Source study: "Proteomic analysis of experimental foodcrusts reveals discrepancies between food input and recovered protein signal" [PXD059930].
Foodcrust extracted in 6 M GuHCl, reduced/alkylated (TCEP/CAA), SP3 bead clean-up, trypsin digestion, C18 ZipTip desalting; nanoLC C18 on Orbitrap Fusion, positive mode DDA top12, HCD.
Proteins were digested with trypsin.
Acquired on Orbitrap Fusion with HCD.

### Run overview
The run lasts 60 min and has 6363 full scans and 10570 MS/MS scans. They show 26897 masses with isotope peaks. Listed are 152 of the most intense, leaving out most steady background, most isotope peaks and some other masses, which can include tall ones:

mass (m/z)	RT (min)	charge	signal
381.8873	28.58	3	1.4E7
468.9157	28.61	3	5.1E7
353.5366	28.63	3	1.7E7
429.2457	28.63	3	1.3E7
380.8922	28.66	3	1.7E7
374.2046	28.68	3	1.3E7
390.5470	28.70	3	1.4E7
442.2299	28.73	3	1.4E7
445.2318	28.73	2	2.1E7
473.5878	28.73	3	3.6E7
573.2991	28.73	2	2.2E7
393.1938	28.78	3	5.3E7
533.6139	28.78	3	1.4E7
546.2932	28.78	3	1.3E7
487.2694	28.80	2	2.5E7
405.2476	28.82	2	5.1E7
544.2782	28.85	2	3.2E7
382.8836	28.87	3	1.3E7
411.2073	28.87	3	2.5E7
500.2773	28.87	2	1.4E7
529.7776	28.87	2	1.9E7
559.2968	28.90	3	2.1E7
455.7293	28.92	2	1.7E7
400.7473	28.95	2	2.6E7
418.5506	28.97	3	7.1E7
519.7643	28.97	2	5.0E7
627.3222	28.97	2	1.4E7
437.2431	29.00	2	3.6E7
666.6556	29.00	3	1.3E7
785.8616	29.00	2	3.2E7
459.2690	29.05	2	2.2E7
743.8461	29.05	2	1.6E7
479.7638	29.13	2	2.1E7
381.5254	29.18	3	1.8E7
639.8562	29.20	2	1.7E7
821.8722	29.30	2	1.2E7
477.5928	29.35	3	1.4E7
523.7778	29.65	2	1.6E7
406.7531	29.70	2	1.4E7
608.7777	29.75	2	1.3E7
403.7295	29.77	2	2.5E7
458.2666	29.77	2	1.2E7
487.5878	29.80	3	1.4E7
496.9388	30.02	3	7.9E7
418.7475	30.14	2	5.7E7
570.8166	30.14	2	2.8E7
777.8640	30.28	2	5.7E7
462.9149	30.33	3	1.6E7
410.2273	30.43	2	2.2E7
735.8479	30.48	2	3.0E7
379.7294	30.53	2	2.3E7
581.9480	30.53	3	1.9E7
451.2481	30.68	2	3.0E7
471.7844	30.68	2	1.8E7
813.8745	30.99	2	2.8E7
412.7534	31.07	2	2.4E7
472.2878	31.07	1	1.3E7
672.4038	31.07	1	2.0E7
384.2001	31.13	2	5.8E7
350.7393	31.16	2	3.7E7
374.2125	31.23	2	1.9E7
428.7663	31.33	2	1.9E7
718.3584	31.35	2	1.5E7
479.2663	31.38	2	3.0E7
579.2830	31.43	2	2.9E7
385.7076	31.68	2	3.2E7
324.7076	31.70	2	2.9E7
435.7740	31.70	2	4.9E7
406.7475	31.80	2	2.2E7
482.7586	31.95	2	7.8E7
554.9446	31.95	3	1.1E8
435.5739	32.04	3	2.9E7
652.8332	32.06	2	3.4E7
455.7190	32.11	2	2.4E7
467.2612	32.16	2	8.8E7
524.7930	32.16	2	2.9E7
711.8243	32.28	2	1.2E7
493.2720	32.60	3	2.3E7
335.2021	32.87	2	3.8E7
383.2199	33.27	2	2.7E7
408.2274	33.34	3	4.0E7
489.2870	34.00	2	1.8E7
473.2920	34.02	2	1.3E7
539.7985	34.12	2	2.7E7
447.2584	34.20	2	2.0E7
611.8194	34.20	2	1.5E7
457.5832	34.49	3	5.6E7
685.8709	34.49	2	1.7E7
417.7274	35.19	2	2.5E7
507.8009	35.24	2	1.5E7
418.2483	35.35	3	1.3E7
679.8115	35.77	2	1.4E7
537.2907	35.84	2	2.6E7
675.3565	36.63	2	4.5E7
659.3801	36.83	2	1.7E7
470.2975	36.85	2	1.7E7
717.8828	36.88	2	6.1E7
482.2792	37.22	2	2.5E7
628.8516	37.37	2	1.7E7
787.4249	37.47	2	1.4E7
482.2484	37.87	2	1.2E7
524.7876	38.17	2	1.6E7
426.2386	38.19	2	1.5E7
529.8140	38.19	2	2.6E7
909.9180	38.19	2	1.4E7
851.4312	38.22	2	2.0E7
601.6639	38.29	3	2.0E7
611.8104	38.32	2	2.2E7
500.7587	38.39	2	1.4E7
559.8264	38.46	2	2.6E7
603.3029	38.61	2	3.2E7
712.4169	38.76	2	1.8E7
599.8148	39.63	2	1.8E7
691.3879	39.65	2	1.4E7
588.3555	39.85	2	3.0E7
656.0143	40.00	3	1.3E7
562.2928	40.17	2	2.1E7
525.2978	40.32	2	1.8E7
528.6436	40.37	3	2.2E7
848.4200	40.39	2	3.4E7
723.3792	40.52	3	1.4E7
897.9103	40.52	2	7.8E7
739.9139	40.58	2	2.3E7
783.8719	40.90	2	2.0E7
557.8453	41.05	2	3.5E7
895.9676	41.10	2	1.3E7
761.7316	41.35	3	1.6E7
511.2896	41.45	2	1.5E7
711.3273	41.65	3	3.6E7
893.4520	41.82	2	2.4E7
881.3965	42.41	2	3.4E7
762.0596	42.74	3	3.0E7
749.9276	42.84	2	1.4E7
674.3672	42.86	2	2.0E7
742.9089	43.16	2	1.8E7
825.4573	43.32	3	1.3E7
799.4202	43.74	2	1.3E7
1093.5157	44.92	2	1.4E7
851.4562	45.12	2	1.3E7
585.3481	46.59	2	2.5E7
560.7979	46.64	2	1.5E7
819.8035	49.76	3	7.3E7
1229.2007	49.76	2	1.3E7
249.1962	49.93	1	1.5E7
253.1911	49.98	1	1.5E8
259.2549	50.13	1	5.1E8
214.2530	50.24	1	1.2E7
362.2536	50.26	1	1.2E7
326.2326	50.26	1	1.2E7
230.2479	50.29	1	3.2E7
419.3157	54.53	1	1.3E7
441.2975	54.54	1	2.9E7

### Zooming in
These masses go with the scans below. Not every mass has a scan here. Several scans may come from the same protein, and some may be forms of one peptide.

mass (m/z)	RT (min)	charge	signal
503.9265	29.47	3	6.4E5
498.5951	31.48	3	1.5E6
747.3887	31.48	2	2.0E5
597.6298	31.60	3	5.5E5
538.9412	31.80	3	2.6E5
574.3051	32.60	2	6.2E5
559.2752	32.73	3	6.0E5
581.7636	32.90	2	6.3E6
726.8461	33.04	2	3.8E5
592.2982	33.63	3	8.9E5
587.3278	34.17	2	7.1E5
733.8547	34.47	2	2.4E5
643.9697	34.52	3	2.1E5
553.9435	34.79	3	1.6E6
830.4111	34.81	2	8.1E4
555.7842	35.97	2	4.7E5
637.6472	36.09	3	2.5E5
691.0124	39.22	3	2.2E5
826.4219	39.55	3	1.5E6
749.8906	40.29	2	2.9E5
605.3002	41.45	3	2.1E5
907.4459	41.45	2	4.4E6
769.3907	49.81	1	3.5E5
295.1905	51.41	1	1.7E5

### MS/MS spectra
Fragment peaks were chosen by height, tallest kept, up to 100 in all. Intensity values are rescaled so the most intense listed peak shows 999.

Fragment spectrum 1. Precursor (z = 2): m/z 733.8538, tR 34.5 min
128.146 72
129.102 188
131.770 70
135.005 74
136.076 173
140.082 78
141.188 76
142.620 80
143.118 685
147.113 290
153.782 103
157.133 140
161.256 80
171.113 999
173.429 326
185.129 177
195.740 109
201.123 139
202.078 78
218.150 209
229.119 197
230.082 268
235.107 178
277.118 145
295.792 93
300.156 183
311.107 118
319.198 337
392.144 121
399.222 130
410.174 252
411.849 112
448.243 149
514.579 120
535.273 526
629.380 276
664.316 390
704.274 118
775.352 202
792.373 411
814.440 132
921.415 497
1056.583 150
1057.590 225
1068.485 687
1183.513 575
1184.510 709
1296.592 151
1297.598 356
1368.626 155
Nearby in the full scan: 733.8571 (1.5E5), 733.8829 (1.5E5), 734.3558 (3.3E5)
Leading candidate: VALDFEQESETAK [0.99]
Source protein: Actin (I3PFK0)
Fragment assignments: y1-H2O = 129.10, a2 = 143.12, y1 = 147.11, internal-AL-CO = 157.13, b2 = 171.11, internal-AL = 185.13, y2-NH3 = 201.12, y2 = 218.15, internal-LD = 229.12, internal-FE = 277.12, internal-ALD = 300.16, y3 = 319.20, internal-DFE = 392.14, b4 = 399.22, y4 = 448.24, y5 = 535.27, y6 = 664.32, y7-NH3 = 775.35, y7 = 792.37, y8 = 921.42, y9 = 1068.49, y10 = 1183.51, y10 isotope = 1184.51, y11 = 1296.59

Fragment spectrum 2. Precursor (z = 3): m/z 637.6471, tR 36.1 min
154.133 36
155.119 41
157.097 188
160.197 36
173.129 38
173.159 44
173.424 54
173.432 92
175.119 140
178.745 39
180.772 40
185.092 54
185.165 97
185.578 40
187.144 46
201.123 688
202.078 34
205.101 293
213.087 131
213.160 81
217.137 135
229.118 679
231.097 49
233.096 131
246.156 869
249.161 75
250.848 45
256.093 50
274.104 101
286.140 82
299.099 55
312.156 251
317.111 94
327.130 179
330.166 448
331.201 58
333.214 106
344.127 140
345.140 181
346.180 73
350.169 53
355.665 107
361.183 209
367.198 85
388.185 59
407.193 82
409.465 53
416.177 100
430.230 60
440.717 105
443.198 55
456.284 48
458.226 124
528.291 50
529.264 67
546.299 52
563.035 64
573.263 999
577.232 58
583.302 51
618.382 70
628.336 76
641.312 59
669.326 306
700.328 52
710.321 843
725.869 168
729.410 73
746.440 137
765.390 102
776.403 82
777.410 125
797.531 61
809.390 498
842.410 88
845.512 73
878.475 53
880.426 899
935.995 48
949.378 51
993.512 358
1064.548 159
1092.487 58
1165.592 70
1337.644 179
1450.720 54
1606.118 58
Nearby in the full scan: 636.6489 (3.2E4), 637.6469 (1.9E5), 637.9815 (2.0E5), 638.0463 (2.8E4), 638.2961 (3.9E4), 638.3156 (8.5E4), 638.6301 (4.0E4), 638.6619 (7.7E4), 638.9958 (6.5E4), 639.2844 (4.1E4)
Leading candidate: VETMLGDTAIAVHPDDAR [0.99]
Source protein: Valine--tRNA ligase, mitochondrial (BVRB_8g188100, A0A0J8BVA5)
Fragment assignments: y1 = 175.12, internal-PD-CO = 185.09, a2 = 201.12, internal-TM-CO = 205.10, internal-PD = 213.09, b2 = 229.12, internal-ET = 231.10, internal-TM = 233.10, y2 = 246.16, internal-GDT-H2O = 256.09, internal-GDT = 274.10, internal-LGD = 286.14, b3-H2O = 312.16, b3 = 330.17, internal-GDTA = 345.14, internal-TML = 346.18, y6^2+ = 355.67, y3 = 361.18, y8^2+ = 440.72, b4-H2O = 443.20, y5 = 573.26, y11^2+ = 583.30, y13^2+ = 669.33, y6 = 710.32, y14^2+ = 725.87, y7 = 809.39, y8 = 880.43, y9 = 993.51, y10 = 1064.55, y11 = 1165.59, y13 = 1337.64, y14 = 1450.72

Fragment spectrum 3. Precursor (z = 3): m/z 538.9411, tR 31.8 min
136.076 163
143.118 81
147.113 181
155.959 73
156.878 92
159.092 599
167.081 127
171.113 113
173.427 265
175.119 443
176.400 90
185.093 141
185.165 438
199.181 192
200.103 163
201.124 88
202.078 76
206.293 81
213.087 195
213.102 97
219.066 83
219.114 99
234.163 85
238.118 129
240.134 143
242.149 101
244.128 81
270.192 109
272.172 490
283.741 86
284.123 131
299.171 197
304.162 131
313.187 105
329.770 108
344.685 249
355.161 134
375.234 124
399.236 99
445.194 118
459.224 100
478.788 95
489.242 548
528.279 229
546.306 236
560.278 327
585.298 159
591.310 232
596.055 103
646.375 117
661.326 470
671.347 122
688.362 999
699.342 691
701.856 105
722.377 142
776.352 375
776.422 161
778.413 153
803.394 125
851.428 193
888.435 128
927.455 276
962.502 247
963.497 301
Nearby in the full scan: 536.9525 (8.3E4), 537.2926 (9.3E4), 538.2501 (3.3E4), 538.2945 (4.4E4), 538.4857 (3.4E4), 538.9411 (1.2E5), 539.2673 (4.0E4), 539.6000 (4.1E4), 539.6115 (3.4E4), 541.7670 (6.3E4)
Leading candidate: RLEEGNLDPSELSR [0.99]
Source protein: Valine--tRNA ligase, mitochondrial (BVRB_8g188100, A0A0J8BVA5)
Fragment assignments: y1 = 175.12, y4-NH3^2+ = 244.13, b2 = 270.19, y6^2+ = 344.69, y3 = 375.23, b3 = 399.24, b4 = 528.28, b5 = 585.30, y5 = 591.31, a6 = 671.35, y6 = 688.36, b6 = 699.34, y7 = 803.39, b8 = 927.46

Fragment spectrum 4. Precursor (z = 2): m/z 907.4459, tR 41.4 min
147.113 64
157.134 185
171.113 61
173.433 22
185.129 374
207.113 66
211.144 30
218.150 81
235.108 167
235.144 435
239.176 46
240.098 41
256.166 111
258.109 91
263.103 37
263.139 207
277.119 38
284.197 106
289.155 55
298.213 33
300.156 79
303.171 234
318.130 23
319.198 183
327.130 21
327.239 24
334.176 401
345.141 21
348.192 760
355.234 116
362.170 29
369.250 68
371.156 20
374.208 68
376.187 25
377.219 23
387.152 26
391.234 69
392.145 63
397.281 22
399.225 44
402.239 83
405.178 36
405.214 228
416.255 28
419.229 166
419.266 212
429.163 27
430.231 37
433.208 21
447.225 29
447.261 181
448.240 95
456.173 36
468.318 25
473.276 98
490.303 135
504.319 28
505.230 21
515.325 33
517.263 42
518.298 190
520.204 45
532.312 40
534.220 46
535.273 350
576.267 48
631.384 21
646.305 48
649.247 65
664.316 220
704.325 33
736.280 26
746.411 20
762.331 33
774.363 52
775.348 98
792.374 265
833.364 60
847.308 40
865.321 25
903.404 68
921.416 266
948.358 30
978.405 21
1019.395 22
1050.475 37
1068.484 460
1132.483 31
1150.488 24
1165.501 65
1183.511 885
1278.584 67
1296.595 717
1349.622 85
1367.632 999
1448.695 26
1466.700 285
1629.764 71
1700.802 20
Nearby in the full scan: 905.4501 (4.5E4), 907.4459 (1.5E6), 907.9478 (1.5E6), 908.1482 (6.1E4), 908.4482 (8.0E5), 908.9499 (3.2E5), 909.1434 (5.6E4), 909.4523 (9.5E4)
Compared with scan 1, the neutral mass is about 347.18 Da heavier. The peaks in common include that scan's y4, y5, y6, y7, y8, y9, y10 and y11. Moved by the same mass: that scan's b2 to 518.30 (b5 here), b4 to 746.41 (b7 here).
Leading candidate: LAYVALDFEQESETAK [0.99]
Source protein: Actin (I3PFK0)
Fragment assignments: y1 = 147.11, a2 = 157.13, internal-VA = 171.11, b2 = 185.13, internal-AY-CO = 207.11, y2 = 218.15, internal-AY = 235.11, internal-YV-CO = 235.14, internal-EQ-H2O = 240.10, internal-EQ = 258.11, internal-DF = 263.10, internal-YV = 263.14, internal-FE = 277.12, internal-VAL = 284.20, internal-ALD = 300.16, internal-SET = 318.13, y3 = 319.20, internal-QES-H2O = 327.13, internal-AYV = 334.18, internal-QES = 345.14, b3 = 348.19, internal-LDF = 376.19, internal-EQE = 387.15, internal-DFE = 392.15, internal-VALD = 399.23, internal-FEQ = 405.18, internal-AYVA = 405.21, a4 = 419.27, y4-H2O = 430.23, internal-ALDF = 447.23, b4 = 447.26, y4 = 448.24, a5 = 490.30, internal-LDFE = 505.23, y5-H2O = 517.26, b5 = 518.30, internal-DFEQ = 520.20, internal-FEQE = 534.22, y5 = 535.27, b6 = 631.38, y6-H2O = 646.31, y6 = 664.32, b7 = 746.41, y7-H2O = 774.36, y7-NH3 = 775.35, y7 = 792.37, y8-H2O = 903.40, y8 = 921.42, y9-H2O = 1050.48, y9 = 1068.48, y10-H2O = 1165.50, y10 = 1183.51, y11-H2O = 1278.58, y11 = 1296.60, b12-NH3 = 1349.62, y12 = 1367.63, y13-H2O = 1448.70, y13 = 1466.70, y14 = 1629.76, y15 = 1700.80

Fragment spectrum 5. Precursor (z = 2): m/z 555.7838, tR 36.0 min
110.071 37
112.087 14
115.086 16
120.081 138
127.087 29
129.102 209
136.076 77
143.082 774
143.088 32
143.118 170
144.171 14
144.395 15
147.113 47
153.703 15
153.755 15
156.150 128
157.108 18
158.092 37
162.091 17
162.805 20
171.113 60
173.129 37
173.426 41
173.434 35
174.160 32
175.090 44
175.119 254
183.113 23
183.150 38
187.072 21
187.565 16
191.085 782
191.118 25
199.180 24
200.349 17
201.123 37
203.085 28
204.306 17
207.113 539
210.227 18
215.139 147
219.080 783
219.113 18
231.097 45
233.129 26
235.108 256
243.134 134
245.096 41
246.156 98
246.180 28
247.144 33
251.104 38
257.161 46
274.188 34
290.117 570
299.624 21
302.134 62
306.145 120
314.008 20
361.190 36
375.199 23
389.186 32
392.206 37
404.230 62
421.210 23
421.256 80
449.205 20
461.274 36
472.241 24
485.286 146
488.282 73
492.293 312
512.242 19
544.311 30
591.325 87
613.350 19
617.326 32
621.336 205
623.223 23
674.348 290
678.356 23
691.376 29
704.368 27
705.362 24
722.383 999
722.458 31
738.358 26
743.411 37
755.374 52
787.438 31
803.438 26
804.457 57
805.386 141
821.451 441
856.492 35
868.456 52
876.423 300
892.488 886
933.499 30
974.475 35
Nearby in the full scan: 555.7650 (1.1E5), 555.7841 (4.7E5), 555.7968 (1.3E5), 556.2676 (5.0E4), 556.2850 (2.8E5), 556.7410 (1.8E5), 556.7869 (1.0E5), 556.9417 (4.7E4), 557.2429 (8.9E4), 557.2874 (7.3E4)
Leading candidate: SMAVTEAFVR [0.99]
Source protein: Valine--tRNA ligase, mitochondrial (BVRB_8g188100, A0A0J8BVA5)
Fragment assignments: Imm-R-NH3 = 112.09, Imm-F = 120.08, internal-AV-CO = 143.12, y1-H2O = 157.11, y1-NH3 = 158.09, internal-AV = 171.11, internal-VT-CO = 173.13, internal-MA-CO = 175.09, y1 = 175.12, internal-VT-H2O = 183.11, a2 = 191.09, internal-AF-CO = 191.12, internal-VT = 201.12, internal-MA = 203.09, b2 = 219.08, internal-AF = 219.11, internal-TE = 231.10, internal-FV = 247.14, y2-NH3 = 257.16, y2 = 274.19, b3 = 290.12, internal-TEA = 302.13, a4 = 361.19, b4 = 389.19, y3-NH3 = 404.23, y3 = 421.26, internal-TEAF = 449.21, y4 = 492.29, y5 = 621.34, y6-H2O = 704.37, y6-NH3 = 705.36, y6 = 722.38, y7-H2O = 803.44, y7 = 821.45, y8 = 892.49

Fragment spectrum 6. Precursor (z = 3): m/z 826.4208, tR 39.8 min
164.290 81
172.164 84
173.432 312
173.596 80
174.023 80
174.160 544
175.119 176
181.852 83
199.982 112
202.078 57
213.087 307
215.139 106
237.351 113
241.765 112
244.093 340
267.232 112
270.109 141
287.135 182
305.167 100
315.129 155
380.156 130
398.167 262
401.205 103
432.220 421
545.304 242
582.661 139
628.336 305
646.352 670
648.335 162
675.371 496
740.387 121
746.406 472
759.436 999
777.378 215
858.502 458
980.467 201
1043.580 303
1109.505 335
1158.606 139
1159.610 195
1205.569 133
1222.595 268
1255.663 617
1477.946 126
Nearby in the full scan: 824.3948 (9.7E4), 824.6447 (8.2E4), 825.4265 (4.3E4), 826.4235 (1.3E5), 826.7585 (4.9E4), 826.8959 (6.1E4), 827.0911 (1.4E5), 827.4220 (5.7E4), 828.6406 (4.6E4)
Leading candidate: SSSAIEKNYELPDGQVITIGAER [0.99]
Source protein: Actin (I3PFK0)
Fragment assignments: y1 = 175.12, internal-PD = 213.09, internal-IT = 215.14, b3-H2O = 244.09, internal-PDG = 270.11, y2-NH3 = 287.14, b4-H2O = 315.13, internal-PDGQ = 398.17, internal-SAIE = 401.21, y4 = 432.22, y5 = 545.30, y12^2+ = 628.34, y6 = 646.35, y14-H2O^2+ = 740.39, y7 = 759.44, y8 = 858.50, b9 = 980.47, y10 = 1043.58, b10 = 1109.51, y11 = 1158.61, y11 isotope = 1159.61, b11-NH3 = 1205.57, b11 = 1222.60, y12 = 1255.66

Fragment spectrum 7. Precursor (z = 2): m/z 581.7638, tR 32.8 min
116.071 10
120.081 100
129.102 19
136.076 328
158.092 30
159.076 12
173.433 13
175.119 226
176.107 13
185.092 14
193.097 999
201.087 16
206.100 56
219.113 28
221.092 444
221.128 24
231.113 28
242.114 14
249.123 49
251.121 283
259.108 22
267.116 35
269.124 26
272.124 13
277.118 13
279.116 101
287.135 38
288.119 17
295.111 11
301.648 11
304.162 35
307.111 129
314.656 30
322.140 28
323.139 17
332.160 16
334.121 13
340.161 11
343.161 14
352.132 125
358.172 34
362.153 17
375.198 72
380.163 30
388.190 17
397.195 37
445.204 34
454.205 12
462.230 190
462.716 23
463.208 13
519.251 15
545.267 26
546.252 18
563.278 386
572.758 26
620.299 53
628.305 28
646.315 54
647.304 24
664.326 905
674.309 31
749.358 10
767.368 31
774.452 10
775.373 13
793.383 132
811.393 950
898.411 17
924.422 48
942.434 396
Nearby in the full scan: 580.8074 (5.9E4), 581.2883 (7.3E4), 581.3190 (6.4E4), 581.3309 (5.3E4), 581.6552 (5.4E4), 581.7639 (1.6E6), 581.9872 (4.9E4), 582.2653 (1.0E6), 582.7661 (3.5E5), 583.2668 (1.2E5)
Leading candidate: GYMFTTSAER [0.99]
Source protein: Actin (I3PFK0)
Fragment assignments: Imm-F = 120.08, Imm-Y = 136.08, y1-NH3 = 158.09, internal-SA = 159.08, y1 = 175.12, a2 = 193.10, internal-AE = 201.09, b2 = 221.09, internal-FT-CO = 221.13, internal-FT-H2O = 231.11, internal-FT = 249.12, internal-MF-CO = 251.12, internal-YM-CO = 267.12, internal-MF = 279.12, y2-NH3 = 287.14, internal-SAE = 288.12, internal-YM = 295.11, y2 = 304.16, b3-H2O = 334.12, b3 = 352.13, y3-NH3 = 358.17, internal-MFT-H2O = 362.15, y3 = 375.20, internal-MFT = 380.16, y7-H2O^2+ = 397.20, y4-NH3 = 445.20, y4 = 462.23, y8-H2O^2+ = 462.72, y8-NH3^2+ = 463.21, y5-H2O = 545.27, y5-NH3 = 546.25, y5 = 563.28, prec-H2O^2+ = 572.76, y6-H2O = 646.32, y6-NH3 = 647.30, y6 = 664.33, y7-H2O = 793.38, y7 = 811.39, y8-H2O = 924.42, y8 = 942.43

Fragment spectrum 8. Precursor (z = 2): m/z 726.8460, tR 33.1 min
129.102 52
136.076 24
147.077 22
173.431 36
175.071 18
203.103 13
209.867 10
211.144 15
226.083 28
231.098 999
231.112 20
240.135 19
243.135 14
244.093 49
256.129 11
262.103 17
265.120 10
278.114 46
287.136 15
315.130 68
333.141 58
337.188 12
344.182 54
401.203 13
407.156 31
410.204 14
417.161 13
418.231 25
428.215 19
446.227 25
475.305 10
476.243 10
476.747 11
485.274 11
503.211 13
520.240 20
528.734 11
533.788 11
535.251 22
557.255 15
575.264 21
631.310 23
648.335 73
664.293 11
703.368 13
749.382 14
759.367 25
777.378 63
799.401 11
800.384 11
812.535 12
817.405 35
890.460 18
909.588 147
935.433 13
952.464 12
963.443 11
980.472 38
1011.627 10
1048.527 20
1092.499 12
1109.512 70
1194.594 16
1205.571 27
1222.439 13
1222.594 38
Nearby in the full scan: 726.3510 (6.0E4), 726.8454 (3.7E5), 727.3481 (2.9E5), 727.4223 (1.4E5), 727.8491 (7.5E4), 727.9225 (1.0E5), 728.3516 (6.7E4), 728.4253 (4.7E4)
Relative to scan 6, this peptide measures about 1024.56 Da lighter. The peaks in common include scan 6's b9, b10 and b11. Moved by the same mass: scan 6's y12 to 231.10 (y2 here).
Leading candidate: SSSAIEKNYELPD [0.99]
Source protein: Actin (I3PFK0)
Fragment assignments: Imm-Y = 136.08, a2 = 147.08, b2 = 175.07, internal-LP = 211.14, y2 = 231.10, internal-IE = 243.14, b3-H2O = 244.09, b3 = 262.10, internal-NY = 278.11, b4-H2O = 315.13, b4 = 333.14, y3 = 344.18, internal-SAIE = 401.20, internal-NYE = 407.16, a5 = 418.23, b5-H2O = 428.22, b5 = 446.23, internal-IEKN = 485.27, internal-NYEL = 520.24, internal-EKNY = 535.25, b6-H2O = 557.26, b6 = 575.26, b7 = 703.37, b8-H2O = 799.40, b8-NH3 = 800.38, b8 = 817.41, b9-NH3 = 963.44, b9 = 980.47, b10 = 1109.51, a11 = 1194.59, b11-NH3 = 1205.57, b11 = 1222.59

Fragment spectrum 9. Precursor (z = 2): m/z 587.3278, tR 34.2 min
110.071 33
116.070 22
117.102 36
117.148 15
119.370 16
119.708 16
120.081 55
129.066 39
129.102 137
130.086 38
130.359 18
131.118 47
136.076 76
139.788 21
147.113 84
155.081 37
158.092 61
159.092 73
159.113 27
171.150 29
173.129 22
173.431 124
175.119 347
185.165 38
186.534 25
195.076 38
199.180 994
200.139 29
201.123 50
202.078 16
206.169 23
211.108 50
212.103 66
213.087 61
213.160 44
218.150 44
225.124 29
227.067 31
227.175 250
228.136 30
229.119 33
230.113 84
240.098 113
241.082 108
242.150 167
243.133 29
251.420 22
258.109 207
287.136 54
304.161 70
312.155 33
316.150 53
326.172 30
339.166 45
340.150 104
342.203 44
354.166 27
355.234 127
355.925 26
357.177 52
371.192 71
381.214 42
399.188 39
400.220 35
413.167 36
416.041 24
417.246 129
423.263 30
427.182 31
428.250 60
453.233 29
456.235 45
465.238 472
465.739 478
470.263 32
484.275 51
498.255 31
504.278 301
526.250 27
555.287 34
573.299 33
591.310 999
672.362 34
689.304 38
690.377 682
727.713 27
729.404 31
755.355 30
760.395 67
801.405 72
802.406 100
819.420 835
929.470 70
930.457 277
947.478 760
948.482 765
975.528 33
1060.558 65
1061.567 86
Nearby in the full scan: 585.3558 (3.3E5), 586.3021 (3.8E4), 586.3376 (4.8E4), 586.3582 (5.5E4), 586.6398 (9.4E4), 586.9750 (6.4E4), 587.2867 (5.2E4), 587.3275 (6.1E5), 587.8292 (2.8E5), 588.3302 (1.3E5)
Leading candidate: LLQEVSSLER [0.99]
Source protein: a variant or close relative of Valine--tRNA ligase, mitochondrial (BVRB_8g188100, A0A0J8BVA5)
Fragment assignments: y1-NH3 = 158.09, internal-SL-CO = 173.13, y1 = 175.12, a2 = 199.18, internal-SL = 201.12, internal-EV-H2O = 211.11, internal-LE-H2O = 225.12, b2 = 227.18, internal-EV = 229.12, internal-QE-CO = 230.11, internal-QE-H2O = 240.10, internal-LQ = 242.15, internal-LE = 243.13, internal-QE = 258.11, y2-NH3 = 287.14, y2 = 304.16, internal-EVS = 316.15, internal-QEV-H2O = 339.17, b3 = 355.23, internal-QEV = 357.18, internal-LQE = 371.19, y3-NH3 = 400.22, y3 = 417.25, y8-H2O^2+ = 465.24, y8-H2O^2+ isotope = 465.74, internal-LQEV = 470.26, b4 = 484.28, y4 = 504.28, y5-H2O = 573.30, y5 = 591.31, y6-H2O = 672.36, y6 = 690.38, y7-H2O = 801.41, y7 = 819.42, y8-H2O = 929.47, y8-NH3 = 930.46, y8 = 947.48, y8 isotope = 948.48, y9 = 1060.56, y9 isotope = 1061.57

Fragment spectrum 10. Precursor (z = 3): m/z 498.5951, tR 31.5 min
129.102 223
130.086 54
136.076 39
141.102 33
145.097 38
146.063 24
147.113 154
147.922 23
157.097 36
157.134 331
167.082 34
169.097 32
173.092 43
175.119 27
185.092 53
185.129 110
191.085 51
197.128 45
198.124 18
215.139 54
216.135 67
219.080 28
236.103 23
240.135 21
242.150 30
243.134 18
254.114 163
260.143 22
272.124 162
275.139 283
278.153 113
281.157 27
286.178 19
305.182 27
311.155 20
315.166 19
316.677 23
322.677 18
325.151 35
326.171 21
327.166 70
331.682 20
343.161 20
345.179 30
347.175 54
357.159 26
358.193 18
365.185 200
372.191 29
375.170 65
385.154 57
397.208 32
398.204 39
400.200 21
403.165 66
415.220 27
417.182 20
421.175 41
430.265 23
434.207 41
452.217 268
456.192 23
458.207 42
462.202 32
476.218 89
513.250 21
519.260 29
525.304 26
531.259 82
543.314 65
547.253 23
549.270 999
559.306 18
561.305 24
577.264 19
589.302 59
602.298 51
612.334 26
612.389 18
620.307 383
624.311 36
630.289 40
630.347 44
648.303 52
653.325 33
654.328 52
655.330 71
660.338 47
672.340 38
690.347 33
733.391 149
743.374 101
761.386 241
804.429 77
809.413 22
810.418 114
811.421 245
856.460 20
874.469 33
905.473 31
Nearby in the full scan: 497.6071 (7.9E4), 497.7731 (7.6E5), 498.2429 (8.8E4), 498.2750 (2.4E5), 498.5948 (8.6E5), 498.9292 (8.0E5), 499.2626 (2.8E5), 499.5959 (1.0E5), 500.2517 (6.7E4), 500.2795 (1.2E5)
Leading candidate: MSKEITALAPSSMK [0.99]
Source protein: Actin (I3PFK0)
Fragment assignments: y1-H2O = 129.10, y1-NH3 = 130.09, internal-AP-CO = 141.10, internal-TA-CO = 145.10, y1 = 147.11, internal-PS-CO = 157.10, internal-AL-CO = 157.13, internal-PS-H2O = 167.08, internal-AP = 169.10, internal-TA = 173.09, internal-PS = 185.09, internal-AL = 185.13, a2 = 191.09, internal-IT-H2O = 197.13, internal-SK-H2O = 198.12, internal-IT = 215.14, internal-SK = 216.14, b2 = 219.08, internal-EI = 243.13, internal-PSS-H2O = 254.11, y2-H2O = 260.14, internal-PSS = 272.12, y5^2+ = 275.14, y2 = 278.15, internal-ITA = 286.18, internal-SKE-H2O = 327.17, internal-APSS = 343.16, internal-SKE = 345.18, b3 = 347.18, y7-H2O^2+ = 358.19, y3 = 365.19, b7-H2O^2+ = 372.19, internal-PSSM = 403.17, internal-EITA = 415.22, y4-H2O = 434.21, y4 = 452.22, b4-H2O = 458.21, b4 = 476.22, y5-H2O = 531.26, y5 = 549.27, a5 = 561.31, b5 = 589.30, y6-H2O = 602.30, y6 = 620.31, b6-H2O = 672.34, b6 = 690.35, y7 = 733.39, b7-H2O = 743.37, b7 = 761.39, y8 = 804.43, b8-H2O = 856.46, b8 = 874.47, y9 = 905.47

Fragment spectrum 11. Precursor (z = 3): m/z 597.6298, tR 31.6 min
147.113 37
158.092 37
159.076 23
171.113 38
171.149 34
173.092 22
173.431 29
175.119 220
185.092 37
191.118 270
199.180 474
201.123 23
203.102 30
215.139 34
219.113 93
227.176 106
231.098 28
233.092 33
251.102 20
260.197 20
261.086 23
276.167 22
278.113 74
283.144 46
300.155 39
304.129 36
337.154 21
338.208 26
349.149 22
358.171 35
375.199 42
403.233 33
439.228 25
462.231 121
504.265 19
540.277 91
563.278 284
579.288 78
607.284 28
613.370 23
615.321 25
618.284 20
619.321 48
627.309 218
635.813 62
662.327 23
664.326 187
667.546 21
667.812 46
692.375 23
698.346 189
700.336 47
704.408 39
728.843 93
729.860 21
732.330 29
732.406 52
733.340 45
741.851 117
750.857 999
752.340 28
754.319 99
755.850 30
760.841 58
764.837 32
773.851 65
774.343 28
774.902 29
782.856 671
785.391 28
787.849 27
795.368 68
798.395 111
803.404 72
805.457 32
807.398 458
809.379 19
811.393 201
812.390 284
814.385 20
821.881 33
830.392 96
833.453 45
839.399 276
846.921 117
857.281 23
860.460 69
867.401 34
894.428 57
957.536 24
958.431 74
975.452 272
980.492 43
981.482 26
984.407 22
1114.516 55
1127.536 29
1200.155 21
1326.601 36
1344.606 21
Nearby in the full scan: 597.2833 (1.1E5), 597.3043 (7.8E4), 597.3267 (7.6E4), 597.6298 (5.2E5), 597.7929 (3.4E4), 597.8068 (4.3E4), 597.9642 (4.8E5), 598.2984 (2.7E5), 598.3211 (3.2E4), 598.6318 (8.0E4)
Against scan 7, the neutral mass is about 628.35 Da heavier. Recurring here: scan 7's y1, y3, y4, y5, y6 and y7. Shifted by that mass: scan 7's b3 to 980.49 (b8 here).
Leading candidate: ILTERGYM(+15.99)FTTSAER [0.99]
Source protein: Actin (I3PFK0)
Fragment assignments: y1-NH3 = 158.09, y1 = 175.12, a2 = 199.18, b2 = 227.18, y3-NH3 = 358.17, y3 = 375.20, y4 = 462.23, y5 = 563.28, b5 = 613.37, y11-CH4SO^2+ = 635.81, y6 = 664.33, y11^2+ = 667.81, b12-NH3^2+ = 700.34, y12^2+ = 732.33, y13-CH4SO^2+ = 750.86, y13-H2O^2+ = 773.85, y13-NH3^2+ = 774.34, y13^2+ = 782.86, a7 = 805.46, y14-CH4SO^2+ = 807.40, y7 = 811.39, y14-H2O^2+ = 830.39, b7 = 833.45, y14^2+ = 839.40, y8-CH4SO = 894.43, y8 = 958.43, b8 = 980.49, y10-CH4SO = 1114.52

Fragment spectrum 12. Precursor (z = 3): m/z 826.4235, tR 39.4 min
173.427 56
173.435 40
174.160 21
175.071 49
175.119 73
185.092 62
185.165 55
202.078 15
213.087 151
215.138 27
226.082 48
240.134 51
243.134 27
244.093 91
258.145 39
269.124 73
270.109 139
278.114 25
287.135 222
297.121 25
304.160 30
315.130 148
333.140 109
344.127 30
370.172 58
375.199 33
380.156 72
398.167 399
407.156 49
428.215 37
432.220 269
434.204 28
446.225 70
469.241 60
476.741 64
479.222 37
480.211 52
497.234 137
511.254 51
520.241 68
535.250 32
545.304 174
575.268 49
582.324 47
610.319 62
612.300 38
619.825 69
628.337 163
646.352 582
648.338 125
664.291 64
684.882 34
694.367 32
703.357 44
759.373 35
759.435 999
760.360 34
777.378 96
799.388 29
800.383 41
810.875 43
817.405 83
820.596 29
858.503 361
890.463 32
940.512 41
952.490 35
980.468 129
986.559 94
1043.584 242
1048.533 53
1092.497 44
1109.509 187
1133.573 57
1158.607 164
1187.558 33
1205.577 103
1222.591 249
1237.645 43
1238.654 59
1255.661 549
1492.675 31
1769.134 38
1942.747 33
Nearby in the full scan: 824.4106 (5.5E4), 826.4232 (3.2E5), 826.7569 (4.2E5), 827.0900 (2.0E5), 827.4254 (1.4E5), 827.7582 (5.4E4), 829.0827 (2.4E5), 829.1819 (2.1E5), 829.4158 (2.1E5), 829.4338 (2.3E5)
The same precursor as scan 6 and at about the same time. The peaks in common include scan 6's y5, y6, y7, y8, y10, y11, y12 and y12^2+.
Leading candidate: SSSAIEKNYELPDGQVITIGAER [0.99]
Source protein: Actin (I3PFK0)
Fragment assignments: b2 = 175.07, y1 = 175.12, internal-PD-CO = 185.09, internal-PD = 213.09, internal-IT = 215.14, internal-EK-H2O = 240.13, internal-IE = 243.13, b3-H2O = 244.09, internal-EK = 258.15, internal-PDG = 270.11, internal-NY = 278.11, y2-NH3 = 287.14, y2 = 304.16, b4-H2O = 315.13, b4 = 333.14, y3 = 375.20, internal-PDGQ = 398.17, internal-NYE = 407.16, b5-H2O = 428.22, y4 = 432.22, b5 = 446.23, internal-PDGQV = 497.23, internal-NYEL = 520.24, internal-EKNY = 535.25, y5 = 545.30, b6 = 575.27, internal-PDGQVI = 610.32, y12-NH3^2+ = 619.83, y12^2+ = 628.34, y6 = 646.35, y13^2+ = 684.88, b7 = 703.36, y7 = 759.44, b8-H2O = 799.39, b8-NH3 = 800.38, b8 = 817.41, y8 = 858.50, b9 = 980.47, y9 = 986.56, y10 = 1043.58, b10 = 1109.51, y11 = 1158.61, b11-NH3 = 1205.58, b11 = 1222.59, y12-H2O = 1237.65, y12-H2O isotope = 1238.65, y12 = 1255.66

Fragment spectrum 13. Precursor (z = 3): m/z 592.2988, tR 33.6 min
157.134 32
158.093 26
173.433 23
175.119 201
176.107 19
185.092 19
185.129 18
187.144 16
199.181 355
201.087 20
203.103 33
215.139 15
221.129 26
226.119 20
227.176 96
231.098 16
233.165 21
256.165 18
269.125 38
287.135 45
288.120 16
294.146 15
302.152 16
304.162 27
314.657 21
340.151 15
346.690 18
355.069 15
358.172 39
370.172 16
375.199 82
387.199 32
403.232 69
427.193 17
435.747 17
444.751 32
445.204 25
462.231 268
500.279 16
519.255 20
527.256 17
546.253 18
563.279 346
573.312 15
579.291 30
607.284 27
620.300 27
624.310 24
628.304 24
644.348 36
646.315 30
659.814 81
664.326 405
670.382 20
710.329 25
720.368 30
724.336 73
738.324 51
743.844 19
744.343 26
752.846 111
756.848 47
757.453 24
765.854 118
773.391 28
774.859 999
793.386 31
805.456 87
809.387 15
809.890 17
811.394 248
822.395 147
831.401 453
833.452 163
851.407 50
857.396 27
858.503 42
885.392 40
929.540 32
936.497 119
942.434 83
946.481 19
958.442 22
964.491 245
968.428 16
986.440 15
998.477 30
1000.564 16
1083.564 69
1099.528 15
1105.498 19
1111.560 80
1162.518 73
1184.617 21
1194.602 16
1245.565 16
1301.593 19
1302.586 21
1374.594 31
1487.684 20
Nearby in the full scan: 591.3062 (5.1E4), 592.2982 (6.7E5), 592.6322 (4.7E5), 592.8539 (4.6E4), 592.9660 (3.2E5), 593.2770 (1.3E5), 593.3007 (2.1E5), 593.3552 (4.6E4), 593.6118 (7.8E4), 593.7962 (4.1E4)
Compared with scan 11, this peptide measures about 15.99 Da lighter. Recurring here: scan 11's b2, b7, y1, y3, y4, y5, y6 and y7. Shifted by that mass, divided by the ion's charge: that scan's b8 to 964.49, y8 to 942.43, y11^2+ to 659.81, y12^2+ to 724.34, y13^2+ to 774.86.
Leading candidate: ILTERGYMFTTSAER [0.99]
Source protein: Actin (I3PFK0)
Fragment assignments: y1-NH3 = 158.09, y1 = 175.12, internal-TT-H2O = 185.09, internal-LT-CO = 187.14, a2 = 199.18, internal-AE = 201.09, internal-TT = 203.10, internal-LT = 215.14, b2 = 227.18, internal-TE = 231.10, y2-NH3 = 287.14, internal-SAE = 288.12, y2 = 304.16, y3-NH3 = 358.17, y3 = 375.20, internal-TER = 387.20, y4-NH3 = 445.20, y4 = 462.23, internal-LTER = 500.28, y5-NH3 = 546.25, y5 = 563.28, y6-H2O = 646.32, y11^2+ = 659.81, y6 = 664.33, b6 = 670.38, y12^2+ = 724.34, y13-H2O^2+ = 765.85, y13^2+ = 774.86, y7-H2O = 793.39, a7 = 805.46, y7 = 811.39, y14-H2O^2+ = 822.40, y14^2+ = 831.40, b7 = 833.45, a8 = 936.50, y8 = 942.43, b8-H2O = 946.48, b8 = 964.49, a9 = 1083.56, y9 = 1105.50, b9 = 1111.56, y10 = 1162.52, b10-H2O = 1194.60, y11-NH3 = 1301.59, y11-NH3 isotope = 1302.59

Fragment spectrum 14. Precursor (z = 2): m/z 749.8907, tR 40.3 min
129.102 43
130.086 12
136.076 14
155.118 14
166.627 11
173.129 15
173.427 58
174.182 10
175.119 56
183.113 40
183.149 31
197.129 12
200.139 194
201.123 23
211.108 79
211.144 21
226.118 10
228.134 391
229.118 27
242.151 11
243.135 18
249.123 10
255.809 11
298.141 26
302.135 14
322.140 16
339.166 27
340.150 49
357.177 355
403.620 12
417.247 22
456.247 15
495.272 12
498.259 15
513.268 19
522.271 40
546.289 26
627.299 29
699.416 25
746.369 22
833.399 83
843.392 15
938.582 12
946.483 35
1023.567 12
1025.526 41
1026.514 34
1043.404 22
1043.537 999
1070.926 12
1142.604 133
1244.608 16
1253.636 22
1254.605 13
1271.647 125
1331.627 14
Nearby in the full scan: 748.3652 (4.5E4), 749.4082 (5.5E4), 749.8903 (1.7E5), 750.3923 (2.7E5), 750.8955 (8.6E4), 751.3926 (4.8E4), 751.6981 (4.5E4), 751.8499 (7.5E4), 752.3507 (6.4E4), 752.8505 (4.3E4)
Leading candidate: NLEVPLSAEELER [0.99]
Source protein: Valine--tRNA ligase, mitochondrial (BVRB_8g188100, A0A0J8BVA5)
Fragment assignments: internal-LS-CO = 173.13, y1 = 175.12, internal-LS-H2O = 183.11, internal-PL-CO = 183.15, internal-VP = 197.13, a2 = 200.14, internal-LS = 201.12, b2-NH3 = 211.11, internal-PL = 211.14, b2 = 228.13, internal-EV = 229.12, internal-LE = 243.14, b3-H2O = 339.17, b3-NH3 = 340.15, b3 = 357.18, y3 = 417.25, b4 = 456.25, internal-PLSAE = 498.26, y9-H2O^2+ = 513.27, y9^2+ = 522.27, y4 = 546.29, internal-PLSAEE = 627.30, y6 = 746.37, y7 = 833.40, y8 = 946.48, y9-H2O = 1025.53, y9-NH3 = 1026.51, y9 = 1043.54, y10 = 1142.60, y11-H2O = 1253.64, y11 = 1271.65

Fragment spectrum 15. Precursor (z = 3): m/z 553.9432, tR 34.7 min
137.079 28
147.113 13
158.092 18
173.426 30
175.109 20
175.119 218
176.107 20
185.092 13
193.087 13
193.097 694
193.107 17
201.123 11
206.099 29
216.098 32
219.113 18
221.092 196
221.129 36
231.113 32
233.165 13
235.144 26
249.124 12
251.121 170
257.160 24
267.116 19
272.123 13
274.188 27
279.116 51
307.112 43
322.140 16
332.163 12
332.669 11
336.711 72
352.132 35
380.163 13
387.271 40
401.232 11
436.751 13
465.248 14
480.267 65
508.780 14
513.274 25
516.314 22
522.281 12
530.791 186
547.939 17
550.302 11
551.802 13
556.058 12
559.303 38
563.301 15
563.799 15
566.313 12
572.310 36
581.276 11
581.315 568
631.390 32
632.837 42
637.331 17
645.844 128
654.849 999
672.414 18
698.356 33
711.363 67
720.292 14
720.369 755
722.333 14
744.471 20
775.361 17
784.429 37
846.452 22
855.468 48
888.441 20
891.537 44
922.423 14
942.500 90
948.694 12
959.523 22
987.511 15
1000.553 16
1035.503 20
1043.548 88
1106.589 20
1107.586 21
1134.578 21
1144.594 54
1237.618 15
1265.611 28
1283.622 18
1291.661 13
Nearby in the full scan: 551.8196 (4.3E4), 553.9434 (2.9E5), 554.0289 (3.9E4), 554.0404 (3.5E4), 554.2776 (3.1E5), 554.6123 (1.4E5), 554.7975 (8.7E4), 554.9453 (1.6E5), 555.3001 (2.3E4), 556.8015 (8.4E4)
Relative to scan 7, the neutral mass is about 497.29 Da heavier. Recurring here: that scan's b2, b3 and y1. Shifted by that mass: scan 7's y4 to 959.52 (y8 here).
Leading candidate: GYMFTTSAEREIVR [0.99]
Source protein: Actin (I3PFK0)
Fragment assignments: y1-NH3 = 158.09, y1 = 175.12, a2 = 193.10, b2 = 221.09, internal-FT-CO = 221.13, internal-FT-H2O = 231.11, internal-FT = 249.12, internal-MF-CO = 251.12, y2-NH3 = 257.16, y2 = 274.19, internal-MF = 279.12, y5^2+ = 336.71, b3 = 352.13, internal-MFT = 380.16, y3 = 387.27, y6^2+ = 401.23, y7^2+ = 436.75, y8^2+ = 480.27, y4 = 516.31, y9-NH3^2+ = 522.28, y9^2+ = 530.79, prec-H2O^3+ = 547.94, y10-H2O^2+ = 572.31, y10^2+ = 581.32, y11-H2O^2+ = 645.84, y11^2+ = 654.85, y5 = 672.41, y12-H2O^2+ = 711.36, y12^2+ = 720.37, y6-NH3 = 784.43, y7-NH3 = 855.47, y8-NH3 = 942.50, y8 = 959.52, y9-NH3 = 1043.55, y10-NH3 = 1144.59, y11-NH3 = 1291.66

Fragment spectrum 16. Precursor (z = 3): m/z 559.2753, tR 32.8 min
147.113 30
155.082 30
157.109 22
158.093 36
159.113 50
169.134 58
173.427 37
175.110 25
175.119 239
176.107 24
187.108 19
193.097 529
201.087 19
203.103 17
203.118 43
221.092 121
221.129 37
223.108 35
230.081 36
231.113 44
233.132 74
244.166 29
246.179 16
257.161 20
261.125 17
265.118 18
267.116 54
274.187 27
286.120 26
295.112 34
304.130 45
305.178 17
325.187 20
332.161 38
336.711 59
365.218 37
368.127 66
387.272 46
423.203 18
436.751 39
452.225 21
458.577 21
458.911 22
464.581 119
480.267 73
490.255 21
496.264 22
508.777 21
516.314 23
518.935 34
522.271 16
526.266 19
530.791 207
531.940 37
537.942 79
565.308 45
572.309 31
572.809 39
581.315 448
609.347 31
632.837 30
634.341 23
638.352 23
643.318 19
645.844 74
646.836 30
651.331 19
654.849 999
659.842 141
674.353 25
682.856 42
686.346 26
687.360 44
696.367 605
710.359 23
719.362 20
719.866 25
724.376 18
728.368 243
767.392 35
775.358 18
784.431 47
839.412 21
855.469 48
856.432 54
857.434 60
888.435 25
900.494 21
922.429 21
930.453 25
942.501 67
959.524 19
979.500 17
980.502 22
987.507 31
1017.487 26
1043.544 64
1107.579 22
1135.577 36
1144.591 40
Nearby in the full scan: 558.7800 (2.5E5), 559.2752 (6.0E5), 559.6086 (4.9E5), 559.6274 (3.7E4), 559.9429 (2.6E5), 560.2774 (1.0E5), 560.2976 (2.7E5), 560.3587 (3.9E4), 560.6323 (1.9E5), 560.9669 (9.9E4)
Compared with scan 15, this peptide measures about 16.00 Da heavier. Recurring here: scan 15's y4, y5^2+, y7^2+, y8, y8^2+, y9^2+, y10^2+ and y11^2+. Shifted by that mass, divided by the ion's charge: that scan's b3 to 368.13, y12^2+ to 728.37.
Leading candidate: GYM(+15.99)FTTSAEREIVR [0.99]
Source protein: Actin (I3PFK0)
Fragment assignments: y1-H2O = 157.11, y1-NH3 = 158.09, y1 = 175.12, a2 = 193.10, internal-AE = 201.09, internal-TT = 203.10, b2 = 221.09, y2-NH3 = 257.16, internal-M(+15.99)F-CO = 267.12, y2 = 274.19, internal-M(+15.99)F = 295.11, b3-CH4SO = 304.13, y5^2+ = 336.71, b3 = 368.13, y3 = 387.27, y7^2+ = 436.75, y8^2+ = 480.27, y4 = 516.31, y9^2+ = 530.79, prec-CH4SO^3+ = 537.94, y10-H2O^2+ = 572.31, y10-H2O^2+ isotope = 572.81, y10^2+ = 581.32, y11-H2O^2+ = 645.84, y11^2+ = 654.85, y12-CH4SO^2+ = 696.37, y12-H2O^2+ = 719.36, y12-H2O^2+ isotope = 719.87, y12^2+ = 728.37, y6-NH3 = 784.43, y7-NH3 = 855.47, y8-NH3 = 942.50, y8 = 959.52, y9-NH3 = 1043.54, y10-NH3 = 1144.59

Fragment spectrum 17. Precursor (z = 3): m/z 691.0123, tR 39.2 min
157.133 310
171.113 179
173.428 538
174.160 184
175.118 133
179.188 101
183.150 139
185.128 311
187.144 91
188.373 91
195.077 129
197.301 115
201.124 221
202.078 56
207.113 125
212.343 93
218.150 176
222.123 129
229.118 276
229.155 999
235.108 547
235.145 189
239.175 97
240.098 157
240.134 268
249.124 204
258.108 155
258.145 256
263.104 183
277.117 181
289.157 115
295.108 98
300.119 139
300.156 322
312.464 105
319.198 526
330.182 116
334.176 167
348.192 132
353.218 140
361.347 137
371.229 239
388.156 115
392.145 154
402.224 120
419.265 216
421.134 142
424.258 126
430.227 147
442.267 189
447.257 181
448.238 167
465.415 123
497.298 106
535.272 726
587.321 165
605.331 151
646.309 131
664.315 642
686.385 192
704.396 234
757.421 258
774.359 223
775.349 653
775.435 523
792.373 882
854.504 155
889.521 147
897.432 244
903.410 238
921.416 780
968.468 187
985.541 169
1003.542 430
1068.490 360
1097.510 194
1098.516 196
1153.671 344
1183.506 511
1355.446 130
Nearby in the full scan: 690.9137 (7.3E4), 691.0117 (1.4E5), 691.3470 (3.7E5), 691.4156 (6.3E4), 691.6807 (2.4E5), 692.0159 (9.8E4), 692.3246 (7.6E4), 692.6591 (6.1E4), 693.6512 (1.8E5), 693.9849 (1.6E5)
Compared with scan 4, this peptide measures about 257.14 Da heavier. The peaks in common include scan 4's y3, y4, y5, y6, y7, y8, y9 and y10. Moved by the same mass: scan 4's b2 to 442.27 (b4 here), b3 to 605.33 (b5 here), b4 to 704.40 (b6 here), b5 to 775.44 (b7 here), b7 to 1003.54 (b9 here).
Leading candidate: EKLAYVALDFEQESETAK [0.99]
Source protein: Actin (I3PFK0)
Fragment assignments: internal-LA-CO = 157.13, internal-VA = 171.11, internal-LA = 185.13, y2-NH3 = 201.12, internal-AY-CO = 207.11, y2 = 218.15, internal-LD = 229.12, internal-AY = 235.11, internal-EQ-H2O = 240.10, b2-H2O = 240.13, internal-FE-CO = 249.12, internal-EQ = 258.11, b2 = 258.15, internal-DF = 263.10, internal-FE = 277.12, internal-ALD = 300.16, y3 = 319.20, internal-AYV = 334.18, internal-LAY = 348.19, b3-H2O = 353.22, b3 = 371.23, internal-DFE = 392.15, b4-H2O = 424.26, y4-H2O = 430.23, b4 = 442.27, internal-LAYV = 447.26, y4 = 448.24, y5 = 535.27, b5-H2O = 587.32, b5 = 605.33, y6-H2O = 646.31, y6 = 664.32, b6-H2O = 686.39, b6 = 704.40, b7-H2O = 757.42, y7-H2O = 774.36, y7-NH3 = 775.35, b7 = 775.44, y7 = 792.37, y8-H2O = 903.41, y8 = 921.42, b9-H2O = 985.54, b9 = 1003.54, y9 = 1068.49, y10 = 1183.51

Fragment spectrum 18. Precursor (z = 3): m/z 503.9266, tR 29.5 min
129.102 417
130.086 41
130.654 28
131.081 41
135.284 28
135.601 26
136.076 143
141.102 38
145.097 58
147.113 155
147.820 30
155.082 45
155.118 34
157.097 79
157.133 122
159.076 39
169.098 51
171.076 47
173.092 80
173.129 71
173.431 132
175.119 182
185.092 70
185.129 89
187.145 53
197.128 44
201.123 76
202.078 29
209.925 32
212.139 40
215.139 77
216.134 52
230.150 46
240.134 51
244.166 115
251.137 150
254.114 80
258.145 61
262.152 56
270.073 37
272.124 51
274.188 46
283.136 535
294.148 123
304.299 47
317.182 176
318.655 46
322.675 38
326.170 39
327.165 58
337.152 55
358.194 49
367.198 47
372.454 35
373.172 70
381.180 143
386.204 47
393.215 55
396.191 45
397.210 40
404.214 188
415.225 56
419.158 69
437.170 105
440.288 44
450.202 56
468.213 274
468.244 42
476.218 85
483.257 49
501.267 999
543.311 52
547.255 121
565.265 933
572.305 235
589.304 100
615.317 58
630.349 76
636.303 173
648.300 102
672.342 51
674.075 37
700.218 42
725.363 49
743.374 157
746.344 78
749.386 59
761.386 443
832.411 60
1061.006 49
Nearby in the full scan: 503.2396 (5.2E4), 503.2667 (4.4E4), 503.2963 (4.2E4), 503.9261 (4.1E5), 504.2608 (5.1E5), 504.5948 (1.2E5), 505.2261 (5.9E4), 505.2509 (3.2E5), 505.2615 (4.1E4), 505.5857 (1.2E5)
Compared with scan 10, the neutral mass is about 15.99 Da heavier. Shared peaks include scan 10's b4, b5, b7 and y1. Shifted by that mass, divided by the ion's charge: that scan's y2 to 294.15, y3 to 381.18, y4 to 468.21, y5 to 565.27, y5^2+ to 283.14.
Leading candidate: MSKEITALAPSSM(+15.99)K [0.99]
Source protein: Actin (I3PFK0)
Fragment assignments: y1-H2O = 129.10, y1-NH3 = 130.09, y1 = 147.11, y2-CH4SO = 230.15, y5-CH4SO^2+ = 251.14, internal-PSS-H2O = 254.11, internal-PSS = 272.12, y5^2+ = 283.14, y2 = 294.15, y3-CH4SO = 317.18, y6^2+ = 318.66, y3 = 381.18, y4-CH4SO = 404.21, internal-PSSM(+15.99) = 419.16, y4-H2O = 450.20, y4 = 468.21, b4 = 476.22, y5-CH4SO = 501.27, y5-H2O = 547.26, y5 = 565.27, y6-CH4SO = 572.31, b5 = 589.30, y6 = 636.30, b6-H2O = 672.34, b7-H2O = 743.37, y7 = 749.39, b7 = 761.39

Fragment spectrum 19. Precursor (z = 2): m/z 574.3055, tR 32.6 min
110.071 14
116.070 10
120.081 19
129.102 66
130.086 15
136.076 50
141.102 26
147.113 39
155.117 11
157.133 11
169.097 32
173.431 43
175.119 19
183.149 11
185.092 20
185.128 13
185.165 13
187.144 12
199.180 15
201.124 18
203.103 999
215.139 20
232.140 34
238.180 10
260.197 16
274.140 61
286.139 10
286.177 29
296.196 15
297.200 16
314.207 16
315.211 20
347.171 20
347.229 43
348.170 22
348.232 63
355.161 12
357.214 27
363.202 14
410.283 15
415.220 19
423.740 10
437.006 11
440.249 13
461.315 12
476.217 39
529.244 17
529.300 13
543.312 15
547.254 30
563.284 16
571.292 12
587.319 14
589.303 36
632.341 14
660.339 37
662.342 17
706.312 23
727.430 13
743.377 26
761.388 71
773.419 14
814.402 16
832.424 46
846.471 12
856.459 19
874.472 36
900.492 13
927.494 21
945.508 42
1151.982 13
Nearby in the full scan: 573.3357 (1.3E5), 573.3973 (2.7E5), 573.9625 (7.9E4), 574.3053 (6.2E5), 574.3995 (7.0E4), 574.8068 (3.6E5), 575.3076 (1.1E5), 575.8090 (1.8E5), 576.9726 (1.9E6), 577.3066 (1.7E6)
Relative to scan 10, this peptide measures about 346.17 Da lighter. Shared peaks include that scan's b3, b4, b5, b7 and b8. Moved by the same mass: scan 10's y5 to 203.10 (y2 here), y6 to 274.14 (y3 here).
Leading candidate: MSKEITALAPS [0.98]
Source protein: Actin (I3PFK0)
Fragment assignments: internal-AP-CO = 141.10, internal-AL-CO = 157.13, internal-AP = 169.10, y2-H2O = 185.09, internal-AL = 185.13, internal-IT-CO = 187.14, y2 = 203.10, internal-IT = 215.14, y3 = 274.14, internal-ITA = 286.18, b3 = 347.17, internal-TALA = 357.21, internal-EITA = 415.22, y5-H2O = 440.25, b4 = 476.22, b5-H2O = 571.29, b5 = 589.30, b7-H2O = 743.38, b7 = 761.39, a8 = 846.47, b8-H2O = 856.46, b8 = 874.47, b9-H2O = 927.49, b9 = 945.51

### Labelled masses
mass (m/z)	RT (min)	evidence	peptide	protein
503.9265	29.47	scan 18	MSKEITALAPSSM(+15.99)K	Actin (I3PFK0)
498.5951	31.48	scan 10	MSKEITALAPSSMK	Actin (I3PFK0)
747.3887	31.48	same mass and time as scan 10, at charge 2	MSKEITALAPSSMK	Actin (I3PFK0)
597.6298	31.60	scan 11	ILTERGYM(+15.99)FTTSAER	Actin (I3PFK0)
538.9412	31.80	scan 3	RLEEGNLDPSELSR	Valine--tRNA ligase, mitochondrial (A0A0J8BVA5)
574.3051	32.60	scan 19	MSKEITALAPS	Actin (I3PFK0)
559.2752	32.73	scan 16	GYM(+15.99)FTTSAEREIVR	Actin (I3PFK0)
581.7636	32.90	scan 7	GYMFTTSAER	Actin (I3PFK0)
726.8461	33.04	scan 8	SSSAIEKNYELPD	Actin (I3PFK0)
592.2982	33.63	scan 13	ILTERGYMFTTSAER	Actin (I3PFK0)
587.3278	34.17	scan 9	LLQEVSSLER	a variant or close relative of Valine--tRNA ligase, mitochondrial (A0A0J8BVA5)
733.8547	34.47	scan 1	VALDFEQESETAK	Actin (I3PFK0)
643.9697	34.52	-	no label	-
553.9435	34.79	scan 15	GYMFTTSAEREIVR	Actin (I3PFK0)
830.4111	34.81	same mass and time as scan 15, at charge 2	GYMFTTSAEREIVR	Actin (I3PFK0)
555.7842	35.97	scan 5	SMAVTEAFVR	Valine--tRNA ligase, mitochondrial (A0A0J8BVA5)
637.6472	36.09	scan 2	VETMLGDTAIAVHPDDAR	Valine--tRNA ligase, mitochondrial (A0A0J8BVA5)
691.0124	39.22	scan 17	EKLAYVALDFEQESETAK	Actin (I3PFK0)
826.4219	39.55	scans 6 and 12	SSSAIEKNYELPDGQVITIGAER	Actin (I3PFK0)
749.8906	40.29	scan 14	NLEVPLSAEELER	Valine--tRNA ligase, mitochondrial (A0A0J8BVA5)
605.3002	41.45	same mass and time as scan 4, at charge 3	LAYVALDFEQESETAK	Actin (I3PFK0)
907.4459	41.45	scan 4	LAYVALDFEQESETAK	Actin (I3PFK0)
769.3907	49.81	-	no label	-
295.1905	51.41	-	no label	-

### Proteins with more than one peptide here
- Scans 1, 4, 6, 7, 8, 10, 11, 12, 13, 15, 16, 17, 18 and 19: 10 peptides of Actin (I3PFK0). These scans cover residues 194-212, 216-256 and 315-328 of its 377 residues.
- Scans 2, 3, 5, 9 and 14: 5 peptides of Valine--tRNA ligase, mitochondrial (BVRB_8g188100, A0A0J8BVA5) or of its close relatives.